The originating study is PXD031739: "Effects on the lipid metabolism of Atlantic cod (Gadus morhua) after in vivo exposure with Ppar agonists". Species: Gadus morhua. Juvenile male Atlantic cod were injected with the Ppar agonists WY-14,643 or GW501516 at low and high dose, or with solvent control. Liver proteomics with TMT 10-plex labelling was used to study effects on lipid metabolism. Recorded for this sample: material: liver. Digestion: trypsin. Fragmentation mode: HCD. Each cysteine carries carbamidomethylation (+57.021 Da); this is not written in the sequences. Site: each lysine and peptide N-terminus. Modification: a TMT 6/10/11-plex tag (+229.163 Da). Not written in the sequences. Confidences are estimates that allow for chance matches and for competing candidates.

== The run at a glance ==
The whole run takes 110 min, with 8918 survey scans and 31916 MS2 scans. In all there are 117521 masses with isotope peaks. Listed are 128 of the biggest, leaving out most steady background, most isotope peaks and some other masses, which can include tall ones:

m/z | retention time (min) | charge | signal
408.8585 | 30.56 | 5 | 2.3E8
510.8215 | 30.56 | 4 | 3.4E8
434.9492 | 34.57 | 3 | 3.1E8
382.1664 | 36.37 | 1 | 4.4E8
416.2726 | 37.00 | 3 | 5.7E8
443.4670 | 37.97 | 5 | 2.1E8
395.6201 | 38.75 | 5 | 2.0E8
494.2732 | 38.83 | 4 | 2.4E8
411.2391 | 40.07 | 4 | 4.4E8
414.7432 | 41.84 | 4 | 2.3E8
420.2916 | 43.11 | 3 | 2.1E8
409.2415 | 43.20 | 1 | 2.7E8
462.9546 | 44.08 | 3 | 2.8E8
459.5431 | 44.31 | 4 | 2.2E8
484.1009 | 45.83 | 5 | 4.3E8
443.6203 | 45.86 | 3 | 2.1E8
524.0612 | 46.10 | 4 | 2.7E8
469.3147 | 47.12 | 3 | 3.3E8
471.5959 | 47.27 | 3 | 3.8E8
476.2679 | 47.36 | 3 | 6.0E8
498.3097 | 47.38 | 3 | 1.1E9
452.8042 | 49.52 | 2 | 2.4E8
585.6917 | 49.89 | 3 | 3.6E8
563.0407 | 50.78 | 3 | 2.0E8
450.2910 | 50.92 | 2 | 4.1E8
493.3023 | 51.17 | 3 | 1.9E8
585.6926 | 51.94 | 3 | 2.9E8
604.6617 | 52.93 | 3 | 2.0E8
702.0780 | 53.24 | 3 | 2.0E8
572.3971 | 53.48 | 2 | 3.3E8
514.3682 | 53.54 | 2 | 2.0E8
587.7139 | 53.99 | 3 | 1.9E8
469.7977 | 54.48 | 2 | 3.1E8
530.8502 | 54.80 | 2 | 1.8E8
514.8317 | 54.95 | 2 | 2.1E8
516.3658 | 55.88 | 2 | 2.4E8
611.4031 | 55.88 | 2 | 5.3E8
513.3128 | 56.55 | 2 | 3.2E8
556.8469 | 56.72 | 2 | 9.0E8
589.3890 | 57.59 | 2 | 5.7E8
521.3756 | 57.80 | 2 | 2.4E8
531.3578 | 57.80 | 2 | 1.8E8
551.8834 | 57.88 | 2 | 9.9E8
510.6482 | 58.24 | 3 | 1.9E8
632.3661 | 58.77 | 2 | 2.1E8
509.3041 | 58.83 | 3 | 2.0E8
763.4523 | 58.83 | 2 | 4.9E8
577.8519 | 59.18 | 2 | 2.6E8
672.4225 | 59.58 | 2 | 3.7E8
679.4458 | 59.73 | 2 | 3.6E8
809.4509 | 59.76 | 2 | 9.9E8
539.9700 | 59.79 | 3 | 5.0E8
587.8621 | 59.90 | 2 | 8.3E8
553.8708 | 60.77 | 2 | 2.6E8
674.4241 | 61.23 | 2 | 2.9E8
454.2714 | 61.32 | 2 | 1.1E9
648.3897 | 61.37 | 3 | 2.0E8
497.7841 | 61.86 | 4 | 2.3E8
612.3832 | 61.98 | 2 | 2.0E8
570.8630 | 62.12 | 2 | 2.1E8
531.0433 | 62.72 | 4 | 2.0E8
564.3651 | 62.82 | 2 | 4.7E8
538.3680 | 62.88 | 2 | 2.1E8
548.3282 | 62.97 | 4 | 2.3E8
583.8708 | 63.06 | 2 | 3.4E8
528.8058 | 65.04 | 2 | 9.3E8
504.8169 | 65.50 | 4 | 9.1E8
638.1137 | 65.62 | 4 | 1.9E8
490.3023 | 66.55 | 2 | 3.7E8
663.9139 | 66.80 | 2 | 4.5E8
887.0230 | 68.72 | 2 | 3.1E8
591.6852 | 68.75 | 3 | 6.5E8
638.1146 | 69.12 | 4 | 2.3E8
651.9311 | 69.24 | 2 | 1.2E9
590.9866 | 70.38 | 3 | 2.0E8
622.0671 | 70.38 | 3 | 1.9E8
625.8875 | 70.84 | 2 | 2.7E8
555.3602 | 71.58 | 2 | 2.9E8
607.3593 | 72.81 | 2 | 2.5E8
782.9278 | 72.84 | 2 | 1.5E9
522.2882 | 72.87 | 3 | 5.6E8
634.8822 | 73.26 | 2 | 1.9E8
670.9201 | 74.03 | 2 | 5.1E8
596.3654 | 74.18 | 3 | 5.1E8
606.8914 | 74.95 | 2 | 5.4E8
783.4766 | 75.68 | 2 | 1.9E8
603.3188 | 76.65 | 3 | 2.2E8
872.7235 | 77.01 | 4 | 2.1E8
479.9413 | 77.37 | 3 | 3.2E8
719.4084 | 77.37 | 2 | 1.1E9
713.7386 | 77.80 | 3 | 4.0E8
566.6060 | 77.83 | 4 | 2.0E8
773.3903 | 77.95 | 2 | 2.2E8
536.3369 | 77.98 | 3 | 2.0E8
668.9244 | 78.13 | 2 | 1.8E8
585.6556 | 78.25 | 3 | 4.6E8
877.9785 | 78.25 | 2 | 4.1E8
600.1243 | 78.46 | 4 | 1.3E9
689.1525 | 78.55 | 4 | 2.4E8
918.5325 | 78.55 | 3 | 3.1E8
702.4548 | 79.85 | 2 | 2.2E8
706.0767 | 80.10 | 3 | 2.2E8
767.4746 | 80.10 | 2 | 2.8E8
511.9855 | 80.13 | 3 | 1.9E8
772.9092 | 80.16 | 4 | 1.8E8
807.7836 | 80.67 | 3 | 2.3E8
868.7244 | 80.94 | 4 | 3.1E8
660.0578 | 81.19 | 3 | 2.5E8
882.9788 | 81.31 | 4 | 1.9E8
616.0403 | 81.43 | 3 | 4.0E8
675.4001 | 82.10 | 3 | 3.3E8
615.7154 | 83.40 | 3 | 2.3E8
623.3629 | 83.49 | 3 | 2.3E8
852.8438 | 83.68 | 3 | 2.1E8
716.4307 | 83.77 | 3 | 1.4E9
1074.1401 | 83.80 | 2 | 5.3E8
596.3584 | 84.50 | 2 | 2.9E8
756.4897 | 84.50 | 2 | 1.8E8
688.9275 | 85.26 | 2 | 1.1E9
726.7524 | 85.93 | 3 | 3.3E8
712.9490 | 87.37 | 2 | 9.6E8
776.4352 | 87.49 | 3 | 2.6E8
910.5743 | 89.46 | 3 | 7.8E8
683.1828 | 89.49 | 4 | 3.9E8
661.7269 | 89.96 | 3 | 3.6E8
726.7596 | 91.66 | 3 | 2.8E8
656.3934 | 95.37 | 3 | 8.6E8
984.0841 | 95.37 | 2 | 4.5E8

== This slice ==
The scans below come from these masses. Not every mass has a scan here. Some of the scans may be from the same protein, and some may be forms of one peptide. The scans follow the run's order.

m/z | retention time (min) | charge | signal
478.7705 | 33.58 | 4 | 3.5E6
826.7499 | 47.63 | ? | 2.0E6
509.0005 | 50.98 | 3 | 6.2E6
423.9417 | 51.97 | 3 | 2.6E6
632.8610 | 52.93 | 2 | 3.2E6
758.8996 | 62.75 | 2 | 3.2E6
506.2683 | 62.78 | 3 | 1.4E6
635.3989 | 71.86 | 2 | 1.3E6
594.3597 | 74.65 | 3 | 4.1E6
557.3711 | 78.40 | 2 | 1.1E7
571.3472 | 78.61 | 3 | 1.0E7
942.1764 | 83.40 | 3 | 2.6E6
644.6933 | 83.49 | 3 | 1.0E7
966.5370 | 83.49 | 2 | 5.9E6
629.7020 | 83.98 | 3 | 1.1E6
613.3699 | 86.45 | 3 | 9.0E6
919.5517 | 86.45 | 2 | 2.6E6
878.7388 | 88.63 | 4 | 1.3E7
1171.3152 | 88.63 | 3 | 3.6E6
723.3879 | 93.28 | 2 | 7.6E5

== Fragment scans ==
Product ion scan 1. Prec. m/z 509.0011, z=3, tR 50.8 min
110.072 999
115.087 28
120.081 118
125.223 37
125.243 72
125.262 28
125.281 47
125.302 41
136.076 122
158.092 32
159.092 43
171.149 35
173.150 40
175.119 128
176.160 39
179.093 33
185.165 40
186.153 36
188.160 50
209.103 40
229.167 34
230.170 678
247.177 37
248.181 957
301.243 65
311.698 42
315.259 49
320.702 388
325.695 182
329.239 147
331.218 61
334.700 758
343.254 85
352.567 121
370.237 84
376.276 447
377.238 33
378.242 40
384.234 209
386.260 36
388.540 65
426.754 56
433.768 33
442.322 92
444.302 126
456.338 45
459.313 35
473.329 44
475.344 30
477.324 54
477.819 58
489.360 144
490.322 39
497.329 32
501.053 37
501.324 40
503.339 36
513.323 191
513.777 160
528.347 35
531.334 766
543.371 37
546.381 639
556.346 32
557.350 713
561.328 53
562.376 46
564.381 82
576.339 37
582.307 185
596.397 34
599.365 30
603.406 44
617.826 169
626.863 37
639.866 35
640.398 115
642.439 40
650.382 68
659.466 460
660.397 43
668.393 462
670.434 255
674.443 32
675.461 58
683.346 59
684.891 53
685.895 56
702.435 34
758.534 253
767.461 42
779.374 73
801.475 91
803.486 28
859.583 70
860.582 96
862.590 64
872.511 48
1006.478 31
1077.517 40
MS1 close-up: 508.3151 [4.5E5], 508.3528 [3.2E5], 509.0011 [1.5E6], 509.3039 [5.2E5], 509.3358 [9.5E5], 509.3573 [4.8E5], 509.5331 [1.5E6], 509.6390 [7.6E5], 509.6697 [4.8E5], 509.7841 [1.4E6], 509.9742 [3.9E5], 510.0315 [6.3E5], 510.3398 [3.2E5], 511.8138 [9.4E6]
Putative peptide: TISHVVIGLK
How sure: 99%
Annotation: 376.276 (y1) | 489.360 (y2) | 546.381 (y3) | 659.466 (y4) | 758.534 (y5) | 331.218 (b1) | 444.302 (b2) | 531.334 (b3) | 668.393 (b4) | 334.700 (b4++) | 767.461 (b5) | 384.234 (b5++) | 433.768 (b6++) | 642.439 (y4-NH3) | 513.323 (b3-H2O) | 650.382 (b4-H2O) | 325.695 (b4-H2O++) | 503.339 (a3) | 640.398 (a4) | 110.072 (immonium H) | 230.170 (cleaved tag)

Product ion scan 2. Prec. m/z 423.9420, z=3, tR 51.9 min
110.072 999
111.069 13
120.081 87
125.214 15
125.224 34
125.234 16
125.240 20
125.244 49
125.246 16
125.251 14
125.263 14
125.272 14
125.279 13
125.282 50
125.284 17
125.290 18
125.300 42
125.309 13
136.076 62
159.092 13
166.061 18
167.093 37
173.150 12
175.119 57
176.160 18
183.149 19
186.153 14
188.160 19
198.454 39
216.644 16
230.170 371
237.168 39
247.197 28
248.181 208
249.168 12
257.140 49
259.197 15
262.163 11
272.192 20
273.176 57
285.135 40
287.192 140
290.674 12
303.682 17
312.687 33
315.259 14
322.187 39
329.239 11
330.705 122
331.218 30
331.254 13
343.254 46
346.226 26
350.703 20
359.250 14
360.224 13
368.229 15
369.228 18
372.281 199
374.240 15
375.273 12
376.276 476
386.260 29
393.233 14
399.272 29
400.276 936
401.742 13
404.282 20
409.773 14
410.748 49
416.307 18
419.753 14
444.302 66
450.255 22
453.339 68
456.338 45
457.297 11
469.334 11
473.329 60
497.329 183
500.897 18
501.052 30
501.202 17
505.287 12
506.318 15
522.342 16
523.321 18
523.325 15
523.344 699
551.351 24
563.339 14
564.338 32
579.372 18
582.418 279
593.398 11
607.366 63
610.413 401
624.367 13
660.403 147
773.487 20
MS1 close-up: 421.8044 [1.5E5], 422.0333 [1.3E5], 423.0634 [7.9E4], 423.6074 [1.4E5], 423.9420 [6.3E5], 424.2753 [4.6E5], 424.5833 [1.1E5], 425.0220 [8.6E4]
Putative peptide: GLPIHFK
How sure: 99%
Annotation: 376.276 (y1) | 523.344 (y2) | 660.403 (y3) | 330.705 (y3++) | 773.487 (y4) | 287.192 (b1) | 400.276 (b2) | 497.329 (b3) | 610.413 (b4) | 374.240 (b5++) | 359.250 (y1-NH3) | 506.318 (y2-NH3) | 259.197 (a1) | 372.281 (a2) | 469.334 (a3) | 582.418 (a4) | 257.140 (internal HF-CO) | 285.135 (internal HF) | 110.072 (immonium H) | 120.081 (immonium F) | 230.170 (cleaved tag)

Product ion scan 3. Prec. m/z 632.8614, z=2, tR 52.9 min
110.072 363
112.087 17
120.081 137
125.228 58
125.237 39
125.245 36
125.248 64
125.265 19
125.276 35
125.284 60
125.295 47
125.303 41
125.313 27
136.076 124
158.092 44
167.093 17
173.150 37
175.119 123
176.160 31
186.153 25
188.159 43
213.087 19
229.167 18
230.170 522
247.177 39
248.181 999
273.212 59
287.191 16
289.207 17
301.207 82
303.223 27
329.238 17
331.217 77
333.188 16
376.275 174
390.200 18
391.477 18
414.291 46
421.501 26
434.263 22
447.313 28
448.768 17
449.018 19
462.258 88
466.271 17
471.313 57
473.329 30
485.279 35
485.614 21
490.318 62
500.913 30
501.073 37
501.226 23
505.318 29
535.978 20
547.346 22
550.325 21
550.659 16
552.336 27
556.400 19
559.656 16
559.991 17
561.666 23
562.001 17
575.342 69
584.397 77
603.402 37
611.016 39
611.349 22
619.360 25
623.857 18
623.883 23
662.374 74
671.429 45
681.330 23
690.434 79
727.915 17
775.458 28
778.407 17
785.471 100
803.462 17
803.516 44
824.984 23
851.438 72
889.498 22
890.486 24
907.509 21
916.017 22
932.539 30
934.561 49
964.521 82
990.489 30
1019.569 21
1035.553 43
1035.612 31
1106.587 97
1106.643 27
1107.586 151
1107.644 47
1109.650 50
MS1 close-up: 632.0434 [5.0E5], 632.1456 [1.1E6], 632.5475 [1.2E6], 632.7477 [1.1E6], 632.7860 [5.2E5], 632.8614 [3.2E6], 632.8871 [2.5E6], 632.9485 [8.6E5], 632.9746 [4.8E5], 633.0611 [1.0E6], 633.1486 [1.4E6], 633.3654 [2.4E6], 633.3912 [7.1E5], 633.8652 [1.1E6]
Putative peptide: AIGLSNFSAR
How sure: 99%
Annotation: 175.119 (y1) | 333.188 (y3) | 681.330 (y6) | 851.438 (y8) | 964.521 (y9) | 301.207 (b1) | 414.291 (b2) | 471.313 (b3) | 584.397 (b4) | 671.429 (b5) | 785.471 (b6) | 932.539 (b7) | 1019.569 (b8) | 158.092 (y1-NH3) | 273.212 (a1) | 556.400 (a4) | 623.857 (prec-H2O++) | 112.087 (immonium R-NH3) | 120.081 (immonium F) | 230.170 (cleaved tag)
Further peaks fit a co-eluting peptide: TMLSLNK (2+, m/z 632.89): 376.275 (y1) | 462.258 (b2) | 490.318 (y2) | 575.342 (b3) | 603.402 (y3) | 662.374 (b4) | 690.434 (y4) | 775.458 (b5) | 803.516 (y5) | 889.498 (b6) | 934.561 (y6)

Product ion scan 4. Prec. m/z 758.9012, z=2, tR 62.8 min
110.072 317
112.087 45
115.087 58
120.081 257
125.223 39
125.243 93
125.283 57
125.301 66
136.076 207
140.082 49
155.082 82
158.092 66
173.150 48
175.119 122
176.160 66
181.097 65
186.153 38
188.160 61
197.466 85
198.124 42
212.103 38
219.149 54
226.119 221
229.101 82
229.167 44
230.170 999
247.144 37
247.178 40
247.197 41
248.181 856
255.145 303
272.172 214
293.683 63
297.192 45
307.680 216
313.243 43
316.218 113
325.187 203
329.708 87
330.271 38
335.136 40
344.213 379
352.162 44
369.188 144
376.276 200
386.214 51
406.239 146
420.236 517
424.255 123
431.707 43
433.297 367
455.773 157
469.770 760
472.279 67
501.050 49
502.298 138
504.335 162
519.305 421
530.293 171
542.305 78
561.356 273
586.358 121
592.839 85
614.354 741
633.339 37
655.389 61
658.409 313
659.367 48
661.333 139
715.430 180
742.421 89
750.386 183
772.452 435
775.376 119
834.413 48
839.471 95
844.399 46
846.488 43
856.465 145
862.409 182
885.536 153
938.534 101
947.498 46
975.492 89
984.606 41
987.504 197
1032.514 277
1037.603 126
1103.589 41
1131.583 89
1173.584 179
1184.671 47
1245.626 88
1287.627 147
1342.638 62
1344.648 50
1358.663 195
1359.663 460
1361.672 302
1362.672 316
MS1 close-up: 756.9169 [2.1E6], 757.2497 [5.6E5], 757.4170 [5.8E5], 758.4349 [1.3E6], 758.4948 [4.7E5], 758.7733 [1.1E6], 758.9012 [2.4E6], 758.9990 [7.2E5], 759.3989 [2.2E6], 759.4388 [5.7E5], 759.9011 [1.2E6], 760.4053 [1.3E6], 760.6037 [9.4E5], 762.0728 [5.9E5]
Putative peptide: NWMNSLGVNPR
How sure: 99%
Annotation: 175.119 (y1) | 272.172 (y2) | 386.214 (y3) | 542.305 (y5) | 655.389 (y6) | 742.421 (y7) | 856.465 (y8) | 987.504 (y9) | 1173.584 (y10) | 344.213 (b1) | 530.293 (b2) | 661.333 (b3) | 775.376 (b4) | 862.409 (b5) | 975.492 (b6) | 1032.514 (b7) | 1131.583 (b8) | 1245.626 (b9) | 158.092 (y1-NH3) | 255.145 (y2-NH3) | 369.188 (y3-NH3) | 844.399 (b5-H2O) | 316.218 (a1) | 502.298 (a2) | 633.339 (a3) | 834.413 (a5) | 947.498 (a6) | 1103.589 (a8) | 750.386 (prec-NH3++) | 112.087 (immonium R-NH3) | 230.170 (cleaved tag)

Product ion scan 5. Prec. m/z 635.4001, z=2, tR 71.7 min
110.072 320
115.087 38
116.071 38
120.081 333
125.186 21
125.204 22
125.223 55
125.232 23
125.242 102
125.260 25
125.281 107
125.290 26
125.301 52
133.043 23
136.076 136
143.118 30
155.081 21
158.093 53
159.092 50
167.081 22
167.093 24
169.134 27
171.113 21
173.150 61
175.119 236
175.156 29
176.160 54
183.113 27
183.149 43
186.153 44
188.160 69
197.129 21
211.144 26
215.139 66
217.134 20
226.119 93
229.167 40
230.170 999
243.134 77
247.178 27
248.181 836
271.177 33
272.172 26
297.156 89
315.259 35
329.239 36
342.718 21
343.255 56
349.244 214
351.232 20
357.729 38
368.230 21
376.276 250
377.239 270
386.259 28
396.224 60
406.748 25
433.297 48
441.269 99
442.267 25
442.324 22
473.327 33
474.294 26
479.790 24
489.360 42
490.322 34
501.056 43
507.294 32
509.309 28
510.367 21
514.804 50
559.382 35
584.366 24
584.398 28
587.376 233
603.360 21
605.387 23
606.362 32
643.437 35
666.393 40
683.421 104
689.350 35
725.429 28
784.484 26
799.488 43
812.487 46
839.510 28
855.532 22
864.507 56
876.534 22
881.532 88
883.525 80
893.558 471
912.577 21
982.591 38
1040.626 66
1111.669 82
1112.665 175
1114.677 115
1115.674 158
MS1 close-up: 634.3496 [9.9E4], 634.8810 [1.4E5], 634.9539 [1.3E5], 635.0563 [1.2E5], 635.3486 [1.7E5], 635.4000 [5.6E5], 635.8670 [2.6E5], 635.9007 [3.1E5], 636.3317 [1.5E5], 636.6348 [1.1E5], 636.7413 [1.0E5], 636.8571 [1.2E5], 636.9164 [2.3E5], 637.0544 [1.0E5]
Putative peptide: FPLPQAVLR
How sure: 99%
Annotation: 175.119 (y1) | 683.421 (y6) | 893.558 (y8) | 377.239 (b1) | 474.294 (b2) | 587.376 (b3) | 812.487 (b5) | 883.525 (b6) | 982.591 (b7) | 158.093 (y1-NH3) | 271.177 (y2-NH3) | 666.393 (y6-NH3) | 876.534 (y8-NH3) | 349.244 (a1) | 559.382 (a3) | 855.532 (a6) | 297.156 (internal PQA) | 396.224 (internal PQAV) | 507.294 (internal PLPQA) | 509.309 (internal PQAVL) | 606.362 (internal PLPQAV) | 120.081 (immonium F) | 230.170 (cleaved tag)

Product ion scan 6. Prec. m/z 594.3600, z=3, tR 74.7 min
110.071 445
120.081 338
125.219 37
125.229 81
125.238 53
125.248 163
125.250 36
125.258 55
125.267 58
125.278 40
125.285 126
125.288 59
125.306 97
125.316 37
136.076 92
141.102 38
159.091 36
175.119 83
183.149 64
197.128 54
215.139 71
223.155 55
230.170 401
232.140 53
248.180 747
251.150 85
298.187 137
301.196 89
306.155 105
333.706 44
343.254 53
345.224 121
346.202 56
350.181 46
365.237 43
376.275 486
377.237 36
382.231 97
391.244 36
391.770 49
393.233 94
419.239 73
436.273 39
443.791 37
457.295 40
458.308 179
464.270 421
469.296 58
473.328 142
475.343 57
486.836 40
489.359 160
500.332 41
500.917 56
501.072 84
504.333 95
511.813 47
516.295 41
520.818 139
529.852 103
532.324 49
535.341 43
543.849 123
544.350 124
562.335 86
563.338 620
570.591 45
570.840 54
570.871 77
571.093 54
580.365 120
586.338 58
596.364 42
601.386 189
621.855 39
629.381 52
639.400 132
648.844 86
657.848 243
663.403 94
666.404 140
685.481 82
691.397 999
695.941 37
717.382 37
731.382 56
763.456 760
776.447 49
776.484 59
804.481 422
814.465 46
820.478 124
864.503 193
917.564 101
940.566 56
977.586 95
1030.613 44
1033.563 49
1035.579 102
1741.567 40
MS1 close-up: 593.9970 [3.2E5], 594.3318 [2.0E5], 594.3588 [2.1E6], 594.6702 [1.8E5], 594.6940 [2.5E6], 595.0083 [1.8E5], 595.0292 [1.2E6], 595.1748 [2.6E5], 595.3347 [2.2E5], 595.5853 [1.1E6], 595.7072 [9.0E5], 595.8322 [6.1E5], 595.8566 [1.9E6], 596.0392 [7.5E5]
Putative peptide: YAVQLLTPAHLLGR
How sure: 99%
Annotation: 175.119 (y1) | 232.140 (y2) | 345.224 (y3) | 458.308 (y4) | 298.187 (y5++) | 666.404 (y6) | 333.706 (y6++) | 763.456 (y7) | 382.231 (y7++) | 864.503 (y8) | 977.586 (y9) | 393.233 (b1) | 464.270 (b2) | 563.338 (b3) | 691.397 (b4) | 804.481 (b5) | 917.564 (b6) | 365.237 (a1) | 436.273 (a2) | 535.341 (a3) | 663.403 (a4) | 776.484 (a5) | 197.128 (internal LT-H2O) | 215.139 (internal LT) | 223.155 (internal HL-CO) | 251.150 (internal HL) | 306.155 (internal PAH) | 419.239 (internal PAHL) | 532.324 (internal PAHLL) | 110.071 (immonium H) | 136.076 (immonium Y) | 230.170 (cleaved tag)

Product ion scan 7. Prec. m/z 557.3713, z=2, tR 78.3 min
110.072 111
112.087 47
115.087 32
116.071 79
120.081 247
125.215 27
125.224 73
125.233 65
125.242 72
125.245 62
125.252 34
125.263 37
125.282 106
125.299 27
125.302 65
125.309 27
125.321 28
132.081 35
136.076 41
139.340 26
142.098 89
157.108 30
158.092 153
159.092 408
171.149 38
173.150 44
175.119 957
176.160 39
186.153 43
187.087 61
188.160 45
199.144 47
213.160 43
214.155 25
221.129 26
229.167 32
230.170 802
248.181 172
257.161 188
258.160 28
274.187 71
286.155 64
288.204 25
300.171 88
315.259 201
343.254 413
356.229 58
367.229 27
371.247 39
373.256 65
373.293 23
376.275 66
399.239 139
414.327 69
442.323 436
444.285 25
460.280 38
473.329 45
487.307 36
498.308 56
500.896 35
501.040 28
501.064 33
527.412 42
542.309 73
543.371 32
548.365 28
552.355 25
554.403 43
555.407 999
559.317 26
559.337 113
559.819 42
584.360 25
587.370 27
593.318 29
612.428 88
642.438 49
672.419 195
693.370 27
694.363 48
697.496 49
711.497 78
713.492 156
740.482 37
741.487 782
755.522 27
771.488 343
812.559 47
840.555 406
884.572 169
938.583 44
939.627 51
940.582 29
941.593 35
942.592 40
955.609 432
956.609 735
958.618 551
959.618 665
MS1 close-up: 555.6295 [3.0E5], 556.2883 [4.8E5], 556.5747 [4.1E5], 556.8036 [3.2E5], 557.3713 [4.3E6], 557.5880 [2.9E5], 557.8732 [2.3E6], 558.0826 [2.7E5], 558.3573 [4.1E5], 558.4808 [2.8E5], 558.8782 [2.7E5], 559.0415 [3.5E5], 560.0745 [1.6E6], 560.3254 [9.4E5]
Putative peptide: LVLWVVR
How sure: 99%
Annotation: 175.119 (y1) | 274.187 (y2) | 373.256 (y3) | 559.337 (y4) | 672.419 (y5) | 771.488 (y6) | 343.254 (b1) | 442.323 (b2) | 555.407 (b3) | 741.487 (b4) | 840.555 (b5) | 939.627 (b6) | 157.108 (y1-H2O) | 158.092 (y1-NH3) | 257.161 (y2-NH3) | 356.229 (y3-NH3) | 542.309 (y4-NH3) | 315.259 (a1) | 414.327 (a2) | 527.412 (a3) | 713.492 (a4) | 812.559 (a5) | 548.365 (prec-H2O++) | 171.149 (internal VV-CO) | 199.144 (internal VV) | 213.160 (internal VL) | 258.160 (internal WV-CO) | 286.155 (internal WV) | 300.171 (internal LW) | 399.239 (internal VLW) | 498.308 (internal VLWV) | 112.087 (immonium R-NH3) | 159.092 (immonium W) | 230.170 (cleaved tag)

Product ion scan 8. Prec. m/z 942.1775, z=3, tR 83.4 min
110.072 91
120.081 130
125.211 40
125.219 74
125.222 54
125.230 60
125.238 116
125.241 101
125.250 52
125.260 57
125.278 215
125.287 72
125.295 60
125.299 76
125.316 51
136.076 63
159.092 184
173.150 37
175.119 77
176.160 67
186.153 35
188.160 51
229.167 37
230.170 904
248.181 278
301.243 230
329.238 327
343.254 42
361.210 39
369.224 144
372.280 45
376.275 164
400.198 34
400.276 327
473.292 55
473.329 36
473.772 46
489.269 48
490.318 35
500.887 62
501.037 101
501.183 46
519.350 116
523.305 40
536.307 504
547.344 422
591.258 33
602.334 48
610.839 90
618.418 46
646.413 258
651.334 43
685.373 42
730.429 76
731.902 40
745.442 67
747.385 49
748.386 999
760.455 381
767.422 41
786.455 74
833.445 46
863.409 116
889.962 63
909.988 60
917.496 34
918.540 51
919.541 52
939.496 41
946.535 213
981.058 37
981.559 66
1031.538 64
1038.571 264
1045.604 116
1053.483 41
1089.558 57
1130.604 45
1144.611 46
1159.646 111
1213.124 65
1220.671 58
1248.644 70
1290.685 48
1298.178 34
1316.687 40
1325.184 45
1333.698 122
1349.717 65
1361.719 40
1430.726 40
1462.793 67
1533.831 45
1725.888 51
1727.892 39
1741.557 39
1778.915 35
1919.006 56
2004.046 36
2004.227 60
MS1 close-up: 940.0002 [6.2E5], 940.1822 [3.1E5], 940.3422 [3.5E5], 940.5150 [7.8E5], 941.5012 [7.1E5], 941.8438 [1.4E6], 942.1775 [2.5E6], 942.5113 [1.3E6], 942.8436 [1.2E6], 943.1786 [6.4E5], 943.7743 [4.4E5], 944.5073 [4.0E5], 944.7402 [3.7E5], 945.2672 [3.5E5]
Putative peptide: VAFVNWVNMALEKDPDCK as its M+1 isotope
How sure: 99%
Annotation: 376.275 (y1) | 536.307 (y2) | 651.334 (y3) | 748.386 (y4) | 863.409 (y5) | 1220.671 (y6) | 610.839 (y6++) | 1349.717 (y7) | 1462.793 (y8) | 731.902 (y8++) | 1533.831 (y9) | 767.422 (y9++) | 1778.915 (y11) | 889.962 (y11++) | 939.496 (y12++) | 1089.558 (y14++) | 329.238 (b1) | 400.276 (b2) | 547.344 (b3) | 646.413 (b4) | 760.455 (b5) | 946.535 (b6) | 1045.604 (b7) | 1159.646 (b8) | 1290.685 (b9) | 1361.719 (b10) | 981.058 (b13++) | 1038.571 (b14++) | 1144.611 (b16++) | 301.243 (a1) | 372.280 (a2) | 519.350 (a3) | 618.418 (a4) | 918.540 (a6) | 400.198 (internal VNW) | 473.292 (internal KD) | 602.334 (internal EKD) | 685.373 (internal KDPD) | 120.081 (immonium F) | 159.092 (immonium W) | 230.170 (cleaved tag) | 919.541 (a6 isotope) | 981.559 (b13++ isotope)

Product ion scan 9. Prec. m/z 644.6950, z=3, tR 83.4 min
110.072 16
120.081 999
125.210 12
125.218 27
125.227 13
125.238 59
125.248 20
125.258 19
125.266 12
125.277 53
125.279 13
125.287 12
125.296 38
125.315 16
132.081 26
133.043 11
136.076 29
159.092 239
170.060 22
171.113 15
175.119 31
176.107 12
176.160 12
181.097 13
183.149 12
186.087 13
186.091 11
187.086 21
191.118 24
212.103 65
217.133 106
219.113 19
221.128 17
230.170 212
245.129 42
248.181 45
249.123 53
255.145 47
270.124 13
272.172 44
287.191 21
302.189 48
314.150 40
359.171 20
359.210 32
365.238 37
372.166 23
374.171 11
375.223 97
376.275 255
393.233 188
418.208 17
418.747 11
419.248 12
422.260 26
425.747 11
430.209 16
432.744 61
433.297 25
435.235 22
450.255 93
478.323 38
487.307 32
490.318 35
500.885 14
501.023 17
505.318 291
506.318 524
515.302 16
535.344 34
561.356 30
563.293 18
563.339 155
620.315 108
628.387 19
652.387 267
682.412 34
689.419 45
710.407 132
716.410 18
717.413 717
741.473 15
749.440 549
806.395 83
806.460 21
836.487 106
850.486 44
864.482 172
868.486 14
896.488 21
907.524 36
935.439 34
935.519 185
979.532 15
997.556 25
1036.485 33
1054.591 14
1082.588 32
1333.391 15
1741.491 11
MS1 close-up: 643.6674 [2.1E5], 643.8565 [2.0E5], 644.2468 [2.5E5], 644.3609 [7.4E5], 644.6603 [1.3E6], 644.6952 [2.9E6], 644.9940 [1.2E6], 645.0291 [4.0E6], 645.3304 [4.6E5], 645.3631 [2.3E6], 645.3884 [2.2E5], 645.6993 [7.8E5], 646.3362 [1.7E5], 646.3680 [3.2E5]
Putative peptide: YLPNFAFTPFEK
How sure: 99%
Annotation: 376.275 (y1) | 505.318 (y2) | 652.387 (y3) | 749.440 (y4) | 375.223 (y4++) | 850.486 (y5) | 425.747 (y5++) | 997.556 (y6) | 393.233 (b1) | 506.318 (b2) | 717.413 (b4) | 864.482 (b5) | 935.519 (b6) | 1082.588 (b7) | 487.307 (y2-H2O) | 365.238 (a1) | 478.323 (a2) | 689.419 (a4) | 836.487 (a5) | 907.524 (a6) | 1054.591 (a7) | 191.118 (internal FA-CO) | 212.103 (internal PN) | 217.133 (internal PF-CO) | 219.113 (internal FA) | 221.128 (internal FT-CO) | 245.129 (internal PF) | 249.123 (internal FT) | 359.171 (internal PNF) | 374.171 (internal PFE) | 430.209 (internal PNFA) | 120.081 (immonium F) | 136.076 (immonium Y) | 230.170 (cleaved tag)

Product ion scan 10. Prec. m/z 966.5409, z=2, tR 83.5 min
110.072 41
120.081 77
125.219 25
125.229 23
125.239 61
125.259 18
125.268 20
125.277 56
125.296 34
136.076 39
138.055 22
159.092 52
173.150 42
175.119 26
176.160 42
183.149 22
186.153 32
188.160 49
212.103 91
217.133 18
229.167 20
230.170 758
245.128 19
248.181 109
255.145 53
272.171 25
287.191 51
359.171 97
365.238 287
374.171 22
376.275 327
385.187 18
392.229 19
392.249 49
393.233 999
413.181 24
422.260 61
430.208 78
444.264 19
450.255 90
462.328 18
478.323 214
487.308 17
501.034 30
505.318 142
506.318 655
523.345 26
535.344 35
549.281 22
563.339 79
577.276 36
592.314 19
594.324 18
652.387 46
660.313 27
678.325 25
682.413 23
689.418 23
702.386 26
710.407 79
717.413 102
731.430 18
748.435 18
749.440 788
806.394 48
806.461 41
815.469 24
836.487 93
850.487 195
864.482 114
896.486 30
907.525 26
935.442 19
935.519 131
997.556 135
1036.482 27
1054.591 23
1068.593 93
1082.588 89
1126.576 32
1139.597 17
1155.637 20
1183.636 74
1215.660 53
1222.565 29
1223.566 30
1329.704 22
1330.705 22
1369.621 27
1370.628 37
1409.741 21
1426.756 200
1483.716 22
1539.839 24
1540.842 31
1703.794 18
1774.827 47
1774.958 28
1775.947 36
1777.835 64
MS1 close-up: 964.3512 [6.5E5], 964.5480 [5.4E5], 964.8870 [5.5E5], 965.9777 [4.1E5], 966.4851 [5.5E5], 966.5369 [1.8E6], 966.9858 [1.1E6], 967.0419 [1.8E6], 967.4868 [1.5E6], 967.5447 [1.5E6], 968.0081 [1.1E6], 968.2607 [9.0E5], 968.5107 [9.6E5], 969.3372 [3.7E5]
Same neutral mass as scan 9, at another charge and at about the same time. Shared peaks include that scan's b6, b7, y1, y2, y3, y4, y5 and y6.
Putative peptide: YLPNFAFTPFEK
How sure: 99%
Annotation: 376.275 (y1) | 505.318 (y2) | 652.387 (y3) | 749.440 (y4) | 850.487 (y5) | 997.556 (y6) | 1068.593 (y7) | 1215.660 (y8) | 1329.704 (y9) | 1426.756 (y10) | 1539.839 (y11) | 393.233 (b1) | 506.318 (b2) | 717.413 (b4) | 864.482 (b5) | 935.519 (b6) | 1082.588 (b7) | 1183.636 (b8) | 487.308 (y2-H2O) | 731.430 (y4-H2O) | 1409.741 (b10-H2O) | 365.238 (a1) | 478.323 (a2) | 689.418 (a4) | 836.487 (a5) | 907.525 (a6) | 1054.591 (a7) | 1155.637 (a8) | 212.103 (internal PN) | 217.133 (internal PF-CO) | 245.128 (internal PF) | 359.171 (internal PNF) | 374.171 (internal PFE) | 430.208 (internal PNFA) | 577.276 (internal PNFAF) | 678.325 (internal PNFAFT) | 120.081 (immonium F) | 136.076 (immonium Y) | 230.170 (cleaved tag) | 1330.705 (y9 isotope) | 1540.842 (y11 isotope)

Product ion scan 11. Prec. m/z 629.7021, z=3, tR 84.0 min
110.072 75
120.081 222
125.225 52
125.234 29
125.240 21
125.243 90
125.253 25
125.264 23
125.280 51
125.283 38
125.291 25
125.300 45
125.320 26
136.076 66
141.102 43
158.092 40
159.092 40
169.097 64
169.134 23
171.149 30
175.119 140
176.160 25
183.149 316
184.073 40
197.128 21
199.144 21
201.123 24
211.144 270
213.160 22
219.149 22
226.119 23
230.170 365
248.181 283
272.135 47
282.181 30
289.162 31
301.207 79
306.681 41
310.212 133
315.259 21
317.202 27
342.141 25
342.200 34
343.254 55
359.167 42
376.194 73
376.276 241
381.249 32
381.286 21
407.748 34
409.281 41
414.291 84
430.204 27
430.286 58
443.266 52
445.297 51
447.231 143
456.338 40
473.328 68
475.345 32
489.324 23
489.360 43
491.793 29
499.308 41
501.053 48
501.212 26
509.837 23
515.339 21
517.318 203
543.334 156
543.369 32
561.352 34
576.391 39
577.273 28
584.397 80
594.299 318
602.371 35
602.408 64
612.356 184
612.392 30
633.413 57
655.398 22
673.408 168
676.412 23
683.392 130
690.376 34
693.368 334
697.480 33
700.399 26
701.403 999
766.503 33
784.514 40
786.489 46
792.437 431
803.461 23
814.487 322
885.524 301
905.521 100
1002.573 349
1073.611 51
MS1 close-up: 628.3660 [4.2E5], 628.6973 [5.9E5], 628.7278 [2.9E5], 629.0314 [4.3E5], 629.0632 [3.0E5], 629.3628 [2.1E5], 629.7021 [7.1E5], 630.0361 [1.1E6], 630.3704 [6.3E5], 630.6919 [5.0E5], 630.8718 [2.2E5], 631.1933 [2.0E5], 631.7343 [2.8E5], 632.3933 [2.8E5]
Putative peptide: ALESAIAPIVVFASNR
How sure: 99%
Annotation: 175.119 (y1) | 289.162 (y2) | 376.194 (y3) | 447.231 (y4) | 594.299 (y5) | 693.368 (y6) | 792.437 (y7) | 905.521 (y8) | 1002.573 (y9) | 1073.611 (y10) | 301.207 (b1) | 414.291 (b2) | 543.334 (b3) | 701.403 (b5) | 814.487 (b6) | 885.524 (b7) | 158.092 (y1-NH3) | 272.135 (y2-NH3) | 359.167 (y3-NH3) | 430.204 (y4-NH3) | 577.273 (y5-NH3) | 612.356 (b4-H2O) | 683.392 (b5-H2O) | 515.339 (a3) | 673.408 (a5) | 786.489 (a6) | 141.102 (internal AP-CO) | 169.097 (internal AP) | 171.149 (internal VV-CO) | 183.149 (internal PI-CO) | 199.144 (internal VV) | 211.144 (internal PI) | 213.160 (internal IV) | 282.181 (internal IAP) | 310.212 (internal PIV) | 381.249 (internal APIV) | 409.281 (internal PIVV) | 120.081 (immonium F) | 230.170 (cleaved tag)

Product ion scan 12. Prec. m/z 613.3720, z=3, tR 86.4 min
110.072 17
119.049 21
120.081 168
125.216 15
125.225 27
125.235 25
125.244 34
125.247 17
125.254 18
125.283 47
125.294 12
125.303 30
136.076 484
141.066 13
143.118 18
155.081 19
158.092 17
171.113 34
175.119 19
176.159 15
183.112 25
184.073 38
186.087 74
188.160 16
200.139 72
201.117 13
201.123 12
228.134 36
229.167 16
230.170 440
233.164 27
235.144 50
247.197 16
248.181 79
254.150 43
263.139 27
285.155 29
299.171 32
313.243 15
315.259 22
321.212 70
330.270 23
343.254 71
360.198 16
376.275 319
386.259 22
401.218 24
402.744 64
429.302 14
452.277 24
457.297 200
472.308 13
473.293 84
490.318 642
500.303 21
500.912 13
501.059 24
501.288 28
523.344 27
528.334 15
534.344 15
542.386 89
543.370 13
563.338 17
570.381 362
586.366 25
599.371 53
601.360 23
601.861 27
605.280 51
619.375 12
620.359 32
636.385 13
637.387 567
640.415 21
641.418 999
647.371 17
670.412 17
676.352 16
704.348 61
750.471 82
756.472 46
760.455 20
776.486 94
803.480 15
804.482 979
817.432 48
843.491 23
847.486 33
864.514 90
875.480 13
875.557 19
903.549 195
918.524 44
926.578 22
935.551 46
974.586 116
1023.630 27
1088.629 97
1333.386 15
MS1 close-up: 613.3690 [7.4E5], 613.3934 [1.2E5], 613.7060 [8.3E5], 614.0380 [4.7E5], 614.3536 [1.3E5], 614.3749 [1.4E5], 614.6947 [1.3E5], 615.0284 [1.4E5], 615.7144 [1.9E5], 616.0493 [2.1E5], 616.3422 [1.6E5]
Putative peptide: LNLAYVANLFNK
How sure: 99%
Annotation: 376.275 (y1) | 490.318 (y2) | 637.387 (y3) | 750.471 (y4) | 864.514 (y5) | 935.551 (y6) | 343.254 (b1) | 457.297 (b2) | 570.381 (b3) | 641.418 (b4) | 804.482 (b5) | 903.549 (b6) | 974.586 (b7) | 1088.629 (b8) | 472.308 (y2-H2O) | 473.293 (y2-NH3) | 619.375 (y3-H2O) | 620.359 (y3-NH3) | 847.486 (y5-NH3) | 918.524 (y6-NH3) | 315.259 (a1) | 429.302 (a2) | 542.386 (a3) | 776.486 (a5) | 875.557 (a6) | 143.118 (internal VA-CO) | 158.092 (internal AN-CO) | 171.113 (internal VA) | 186.087 (internal AN) | 200.139 (internal NL-CO) | 228.134 (internal NL) | 235.144 (internal YV-CO) | 263.139 (internal YV) | 285.155 (internal VAN) | 299.171 (internal NLA) | 120.081 (immonium F) | 136.076 (immonium Y) | 230.170 (cleaved tag)

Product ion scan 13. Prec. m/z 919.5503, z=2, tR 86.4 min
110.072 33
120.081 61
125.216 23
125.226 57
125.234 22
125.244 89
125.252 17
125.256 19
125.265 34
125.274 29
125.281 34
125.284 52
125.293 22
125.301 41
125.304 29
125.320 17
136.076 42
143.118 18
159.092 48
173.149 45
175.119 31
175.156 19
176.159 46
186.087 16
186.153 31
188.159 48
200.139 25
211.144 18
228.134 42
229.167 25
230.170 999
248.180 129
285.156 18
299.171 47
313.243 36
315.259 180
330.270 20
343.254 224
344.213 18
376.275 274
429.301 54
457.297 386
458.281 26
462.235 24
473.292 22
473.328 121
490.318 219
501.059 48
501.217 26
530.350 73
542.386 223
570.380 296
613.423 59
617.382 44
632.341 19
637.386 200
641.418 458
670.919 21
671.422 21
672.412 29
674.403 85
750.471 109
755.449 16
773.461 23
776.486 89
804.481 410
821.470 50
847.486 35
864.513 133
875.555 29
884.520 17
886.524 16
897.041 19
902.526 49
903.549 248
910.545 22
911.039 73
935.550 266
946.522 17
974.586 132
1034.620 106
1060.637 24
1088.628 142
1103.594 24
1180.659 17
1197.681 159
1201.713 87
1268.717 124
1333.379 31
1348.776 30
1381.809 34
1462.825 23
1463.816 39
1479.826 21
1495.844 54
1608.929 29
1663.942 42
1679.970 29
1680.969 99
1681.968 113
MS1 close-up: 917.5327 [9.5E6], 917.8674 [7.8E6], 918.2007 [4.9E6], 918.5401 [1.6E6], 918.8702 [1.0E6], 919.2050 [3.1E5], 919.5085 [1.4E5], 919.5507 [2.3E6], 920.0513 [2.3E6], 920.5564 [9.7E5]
The same neutral mass as scan 12, at another charge and at about the same time. The peaks in common include that scan's b7, b8, y1, y2, y3, y4, y5 and y6.
Putative peptide: LNLAYVANLFNK
How sure: 99%
Annotation: 376.275 (y1) | 490.318 (y2) | 637.386 (y3) | 750.471 (y4) | 864.513 (y5) | 935.550 (y6) | 1034.620 (y7) | 1197.681 (y8) | 1268.717 (y9) | 1381.809 (y10) | 1495.844 (y11) | 343.254 (b1) | 457.297 (b2) | 570.380 (b3) | 641.418 (b4) | 804.481 (b5) | 903.549 (b6) | 974.586 (b7) | 1088.628 (b8) | 1201.713 (b9) | 1348.776 (b10) | 1462.825 (b11) | 473.292 (y2-NH3) | 847.486 (y5-NH3) | 1180.659 (y8-NH3) | 886.524 (b6-NH3) | 315.259 (a1) | 429.301 (a2) | 542.386 (a3) | 613.423 (a4) | 776.486 (a5) | 875.555 (a6) | 1060.637 (a8) | 910.545 (prec-H2O++) | 911.039 (prec-NH3++) | 186.087 (internal AN) | 200.139 (internal NL-CO) | 228.134 (internal NL) | 285.156 (internal VAN) | 299.171 (internal NLA) | 462.235 (internal NLAY) | 120.081 (immonium F) | 136.076 (immonium Y) | 230.170 (cleaved tag) | 1463.816 (b11 isotope)

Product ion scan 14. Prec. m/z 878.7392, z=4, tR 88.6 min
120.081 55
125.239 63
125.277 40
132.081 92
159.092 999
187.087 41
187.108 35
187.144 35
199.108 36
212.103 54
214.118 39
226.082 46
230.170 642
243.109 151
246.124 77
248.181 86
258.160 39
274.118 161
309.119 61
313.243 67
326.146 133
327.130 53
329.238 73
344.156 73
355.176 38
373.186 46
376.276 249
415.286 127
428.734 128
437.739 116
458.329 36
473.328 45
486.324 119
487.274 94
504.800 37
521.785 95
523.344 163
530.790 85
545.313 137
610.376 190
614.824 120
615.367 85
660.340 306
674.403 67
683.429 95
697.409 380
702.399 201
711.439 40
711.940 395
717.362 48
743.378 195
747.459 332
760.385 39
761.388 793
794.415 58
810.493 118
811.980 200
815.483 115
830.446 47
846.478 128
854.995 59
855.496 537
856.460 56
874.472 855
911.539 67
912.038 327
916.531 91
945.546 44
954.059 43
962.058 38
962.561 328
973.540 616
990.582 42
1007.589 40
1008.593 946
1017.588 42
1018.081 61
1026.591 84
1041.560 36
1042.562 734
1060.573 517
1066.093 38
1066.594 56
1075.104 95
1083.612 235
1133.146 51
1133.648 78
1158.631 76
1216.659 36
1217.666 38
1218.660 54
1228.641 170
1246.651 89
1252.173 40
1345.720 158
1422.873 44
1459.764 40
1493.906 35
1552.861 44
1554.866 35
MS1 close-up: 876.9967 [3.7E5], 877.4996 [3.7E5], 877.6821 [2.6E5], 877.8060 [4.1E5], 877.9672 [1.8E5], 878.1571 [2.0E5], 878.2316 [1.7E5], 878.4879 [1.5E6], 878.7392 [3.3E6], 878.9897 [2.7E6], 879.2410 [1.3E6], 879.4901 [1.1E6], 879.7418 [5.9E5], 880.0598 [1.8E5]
Putative peptide: VTDDTIVSWVNQTLSEAGKPTISSFK as its M+1 isotope
How sure: 99%
Annotation: 376.276 (y1) | 523.344 (y2) | 610.376 (y3) | 697.409 (y4) | 810.493 (y5) | 911.539 (y6) | 1008.593 (y7) | 504.800 (y7++) | 683.429 (y8++) | 1422.873 (y9) | 711.940 (y9++) | 1493.906 (y10) | 747.459 (y10++) | 811.980 (y11++) | 855.496 (y12++) | 912.038 (y13++) | 962.561 (y14++) | 1026.591 (y15++) | 1083.612 (y16++) | 1133.146 (y17++) | 329.238 (b1) | 545.313 (b3) | 660.340 (b4) | 761.388 (b5) | 874.472 (b6) | 973.540 (b7) | 1060.573 (b8) | 1246.651 (b9) | 1345.720 (b10) | 1459.764 (b11) | 1252.173 (b19++) | 990.582 (y7-H2O) | 1017.588 (y15-H2O++) | 1018.081 (y15-NH3++) | 1075.104 (y16-NH3++) | 1217.666 (y18-NH3++) | 743.378 (b5-H2O) | 856.460 (b6-H2O) | 1042.562 (b8-H2O) | 1228.641 (b9-H2O) | 846.478 (a6) | 945.546 (a7) | 1218.660 (a9) | 187.108 (internal VS) | 199.108 (internal PT) | 214.118 (internal VN) | 243.109 (internal NQ) | 246.124 (internal SW-CO) | 274.118 (internal SW) | 326.146 (internal NQT-H2O) | 344.156 (internal NQT) | 355.176 (internal VSW-H2O) | 373.186 (internal VSW) | 415.286 (internal GK) | 486.324 (internal AGK) | 615.367 (internal EAGK) | 120.081 (immonium F) | 159.092 (immonium W) | 230.170 (cleaved tag) | 1133.648 (y17++ isotope)

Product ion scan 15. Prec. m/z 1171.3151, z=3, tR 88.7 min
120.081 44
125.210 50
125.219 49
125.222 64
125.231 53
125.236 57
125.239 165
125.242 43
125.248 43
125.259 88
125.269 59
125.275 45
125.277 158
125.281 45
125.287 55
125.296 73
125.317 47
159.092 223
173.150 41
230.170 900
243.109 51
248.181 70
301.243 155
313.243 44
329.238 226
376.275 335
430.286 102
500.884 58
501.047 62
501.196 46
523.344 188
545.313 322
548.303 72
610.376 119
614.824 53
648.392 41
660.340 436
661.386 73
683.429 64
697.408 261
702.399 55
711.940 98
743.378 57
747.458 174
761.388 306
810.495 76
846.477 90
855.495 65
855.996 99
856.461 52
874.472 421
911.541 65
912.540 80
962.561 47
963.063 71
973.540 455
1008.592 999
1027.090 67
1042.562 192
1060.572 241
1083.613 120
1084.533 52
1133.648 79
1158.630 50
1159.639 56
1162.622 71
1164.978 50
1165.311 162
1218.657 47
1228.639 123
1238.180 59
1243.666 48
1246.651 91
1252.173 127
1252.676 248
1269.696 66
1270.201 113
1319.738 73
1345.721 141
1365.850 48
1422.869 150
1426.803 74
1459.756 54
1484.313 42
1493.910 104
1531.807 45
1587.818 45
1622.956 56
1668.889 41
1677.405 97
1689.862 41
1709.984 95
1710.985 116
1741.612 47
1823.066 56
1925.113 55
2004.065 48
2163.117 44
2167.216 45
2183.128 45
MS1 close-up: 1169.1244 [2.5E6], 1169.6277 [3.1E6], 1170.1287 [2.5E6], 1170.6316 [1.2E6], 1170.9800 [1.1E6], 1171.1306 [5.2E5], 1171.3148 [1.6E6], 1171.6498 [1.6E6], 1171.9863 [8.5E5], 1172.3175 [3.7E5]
Putative peptide: VTDDTIVSWVNQTLSEAGKPTISSFK as its M+1 isotope
How sure: 98%
Annotation: 376.275 (y1) | 523.344 (y2) | 610.376 (y3) | 697.408 (y4) | 810.495 (y5) | 911.541 (y6) | 1008.592 (y7) | 1365.850 (y8) | 683.429 (y8++) | 1422.869 (y9) | 711.940 (y9++) | 1493.910 (y10) | 747.458 (y10++) | 1622.956 (y11) | 1709.984 (y12) | 855.495 (y12++) | 1823.066 (y13) | 962.561 (y14++) | 1083.613 (y16++) | 1269.696 (y19++) | 329.238 (b1) | 430.286 (b2) | 545.313 (b3) | 660.340 (b4) | 761.388 (b5) | 874.472 (b6) | 973.540 (b7) | 1060.572 (b8) | 1246.651 (b9) | 1345.721 (b10) | 1459.756 (b11) | 1587.818 (b12) | 1252.173 (b19++) | 743.378 (b5-H2O) | 856.461 (b6-H2O) | 1042.562 (b8-H2O) | 1228.639 (b9-H2O) | 1243.666 (b19-NH3++) | 301.243 (a1) | 846.477 (a6) | 1218.657 (a9) | 1164.978 (prec-H2O+++) | 1165.311 (prec-NH3+++) | 243.109 (internal NQ) | 120.081 (immonium F) | 159.092 (immonium W) | 230.170 (cleaved tag) | 855.996 (y12++ isotope) | 912.540 (y6 isotope) | 963.063 (y14++ isotope) | 1252.676 (b19++ isotope) | 1270.201 (y19++ isotope) | 1710.985 (y12 isotope)

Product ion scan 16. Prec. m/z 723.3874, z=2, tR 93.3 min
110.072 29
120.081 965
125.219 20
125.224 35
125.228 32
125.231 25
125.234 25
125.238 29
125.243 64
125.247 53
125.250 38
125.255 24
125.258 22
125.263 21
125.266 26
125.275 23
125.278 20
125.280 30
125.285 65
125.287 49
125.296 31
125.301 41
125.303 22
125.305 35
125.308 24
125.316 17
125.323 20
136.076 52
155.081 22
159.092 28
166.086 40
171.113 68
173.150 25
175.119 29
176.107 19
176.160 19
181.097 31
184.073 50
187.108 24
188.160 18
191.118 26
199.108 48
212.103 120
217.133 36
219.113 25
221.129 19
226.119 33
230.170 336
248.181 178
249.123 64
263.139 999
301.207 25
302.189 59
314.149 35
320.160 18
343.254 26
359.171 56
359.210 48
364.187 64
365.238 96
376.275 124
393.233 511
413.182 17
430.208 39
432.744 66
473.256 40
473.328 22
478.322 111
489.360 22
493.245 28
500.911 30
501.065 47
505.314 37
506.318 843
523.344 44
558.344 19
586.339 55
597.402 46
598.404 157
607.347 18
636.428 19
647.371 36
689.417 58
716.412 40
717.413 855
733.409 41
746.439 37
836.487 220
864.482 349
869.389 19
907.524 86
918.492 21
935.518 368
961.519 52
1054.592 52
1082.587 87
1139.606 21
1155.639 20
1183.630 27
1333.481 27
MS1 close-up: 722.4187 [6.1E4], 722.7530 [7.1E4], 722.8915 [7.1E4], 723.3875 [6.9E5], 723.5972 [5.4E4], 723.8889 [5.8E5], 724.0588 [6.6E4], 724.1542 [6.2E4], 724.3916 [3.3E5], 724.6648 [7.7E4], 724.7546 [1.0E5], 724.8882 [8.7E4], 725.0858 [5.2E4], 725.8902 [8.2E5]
Compared with scan 9, the neutral mass is about 486.30 Da lighter. Recurring here: that scan's b1, b2, b4, b5, b6 and b7. Shifted by that mass: scan 9's y3 to 166.086 (y1 here), y4 to 263.139 (y2 here), y5 to 364.187 (y3 here).
Putative peptide: YLPNFAFTPF
How sure: 99%
Annotation: 166.086 (y1) | 263.139 (y2) | 364.187 (y3) | 393.233 (b1) | 506.318 (b2) | 717.413 (b4) | 864.482 (b5) | 935.518 (b6) | 1082.587 (b7) | 1183.630 (b8) | 493.245 (y4-H2O) | 918.492 (b6-NH3) | 365.238 (a1) | 478.322 (a2) | 689.417 (a4) | 836.487 (a5) | 907.524 (a6) | 1054.592 (a7) | 1155.639 (a8) | 171.113 (internal TP-CO) | 181.097 (internal TP-H2O) | 191.118 (internal FA-CO) | 199.108 (internal TP) | 212.103 (internal PN) | 219.113 (internal FA) | 221.129 (internal FT-CO) | 249.123 (internal FT) | 320.160 (internal AFT) | 359.171 (internal PNF) | 430.208 (internal PNFA) | 120.081 (immonium F) | 136.076 (immonium Y) | 230.170 (cleaved tag)

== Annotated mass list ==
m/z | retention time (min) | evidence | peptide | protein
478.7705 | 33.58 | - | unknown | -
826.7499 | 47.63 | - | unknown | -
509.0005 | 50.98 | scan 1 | TISHVVIGLK | RuvB-like helicase (A0A8C4Z7E4)
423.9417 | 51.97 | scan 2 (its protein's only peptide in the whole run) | GLPIHFK | Fibronectin type-III domain-containing protein (A0A8C5FXJ9) (rests on one peptide)
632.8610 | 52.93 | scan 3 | AIGLSNFSAR | alcohol dehydrogenase (NADP(+)) (A0A8C4Z319)
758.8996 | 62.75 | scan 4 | NWMNSLGVNPR | Lymphocyte cytosolic protein 1 (L-plastin) (A0A8C5C2T4)
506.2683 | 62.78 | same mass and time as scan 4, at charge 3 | NWMNSLGVNPR | Lymphocyte cytosolic protein 1 (L-plastin) (A0A8C5C2T4)
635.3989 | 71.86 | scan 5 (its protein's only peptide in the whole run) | FPLPQAVLR | Extended synaptotagmin-like protein 2a (A0A8C5A8H5) (rests on one peptide)
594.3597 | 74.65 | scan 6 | YAVQLLTPAHLLGR | RuvB-like helicase (A0A8C4Z7E4)
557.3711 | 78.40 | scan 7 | LVLWVVR | GFUS
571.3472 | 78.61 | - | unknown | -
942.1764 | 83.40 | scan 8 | VAFVNWVNMALEKDPDCK as its M+1 isotope | Lymphocyte cytosolic protein 1 (L-plastin) (A0A8C5C2T4)
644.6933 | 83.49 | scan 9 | YLPNFAFTPFEK | GFUS
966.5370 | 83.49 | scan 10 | YLPNFAFTPFEK | GFUS
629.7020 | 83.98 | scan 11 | ALESAIAPIVVFASNR | RuvB-like helicase (A0A8C4Z7E4)
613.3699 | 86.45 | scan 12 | LNLAYVANLFNK | Lymphocyte cytosolic protein 1 (L-plastin) (A0A8C5C2T4)
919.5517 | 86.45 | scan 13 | LNLAYVANLFNK | Lymphocyte cytosolic protein 1 (L-plastin) (A0A8C5C2T4)
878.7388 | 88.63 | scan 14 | VTDDTIVSWVNQTLSEAGKPTISSFK as its M+1 isotope | Lymphocyte cytosolic protein 1 (L-plastin) (A0A8C5C2T4)
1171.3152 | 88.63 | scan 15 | VTDDTIVSWVNQTLSEAGKPTISSFK as its M+1 isotope | Lymphocyte cytosolic protein 1 (L-plastin) (A0A8C5C2T4)
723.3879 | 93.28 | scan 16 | YLPNFAFTPF | GFUS

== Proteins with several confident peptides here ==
- Scans 1, 6 and 11: 3 peptides of RuvB-like helicase (A0A8C4Z7E4). These scans cover residues 298-307, 463-478 and 550-563 of its 601 residues.
- Scans 4, 8, 12, 13, 14 and 15: 4 peptides of Lymphocyte cytosolic protein 1 (L-plastin) (A0A8C5C2T4). These scans cover residues 147-164, 385-396, 425-435 and 539-564 of its 649 residues.
- Scans 7, 9, 10 and 16: 3 peptides of GDP-L-fucose synthase (GFUS, A0A8C5AYK3). These scans cover residues 232-238 and 298-309 of its 327 residues.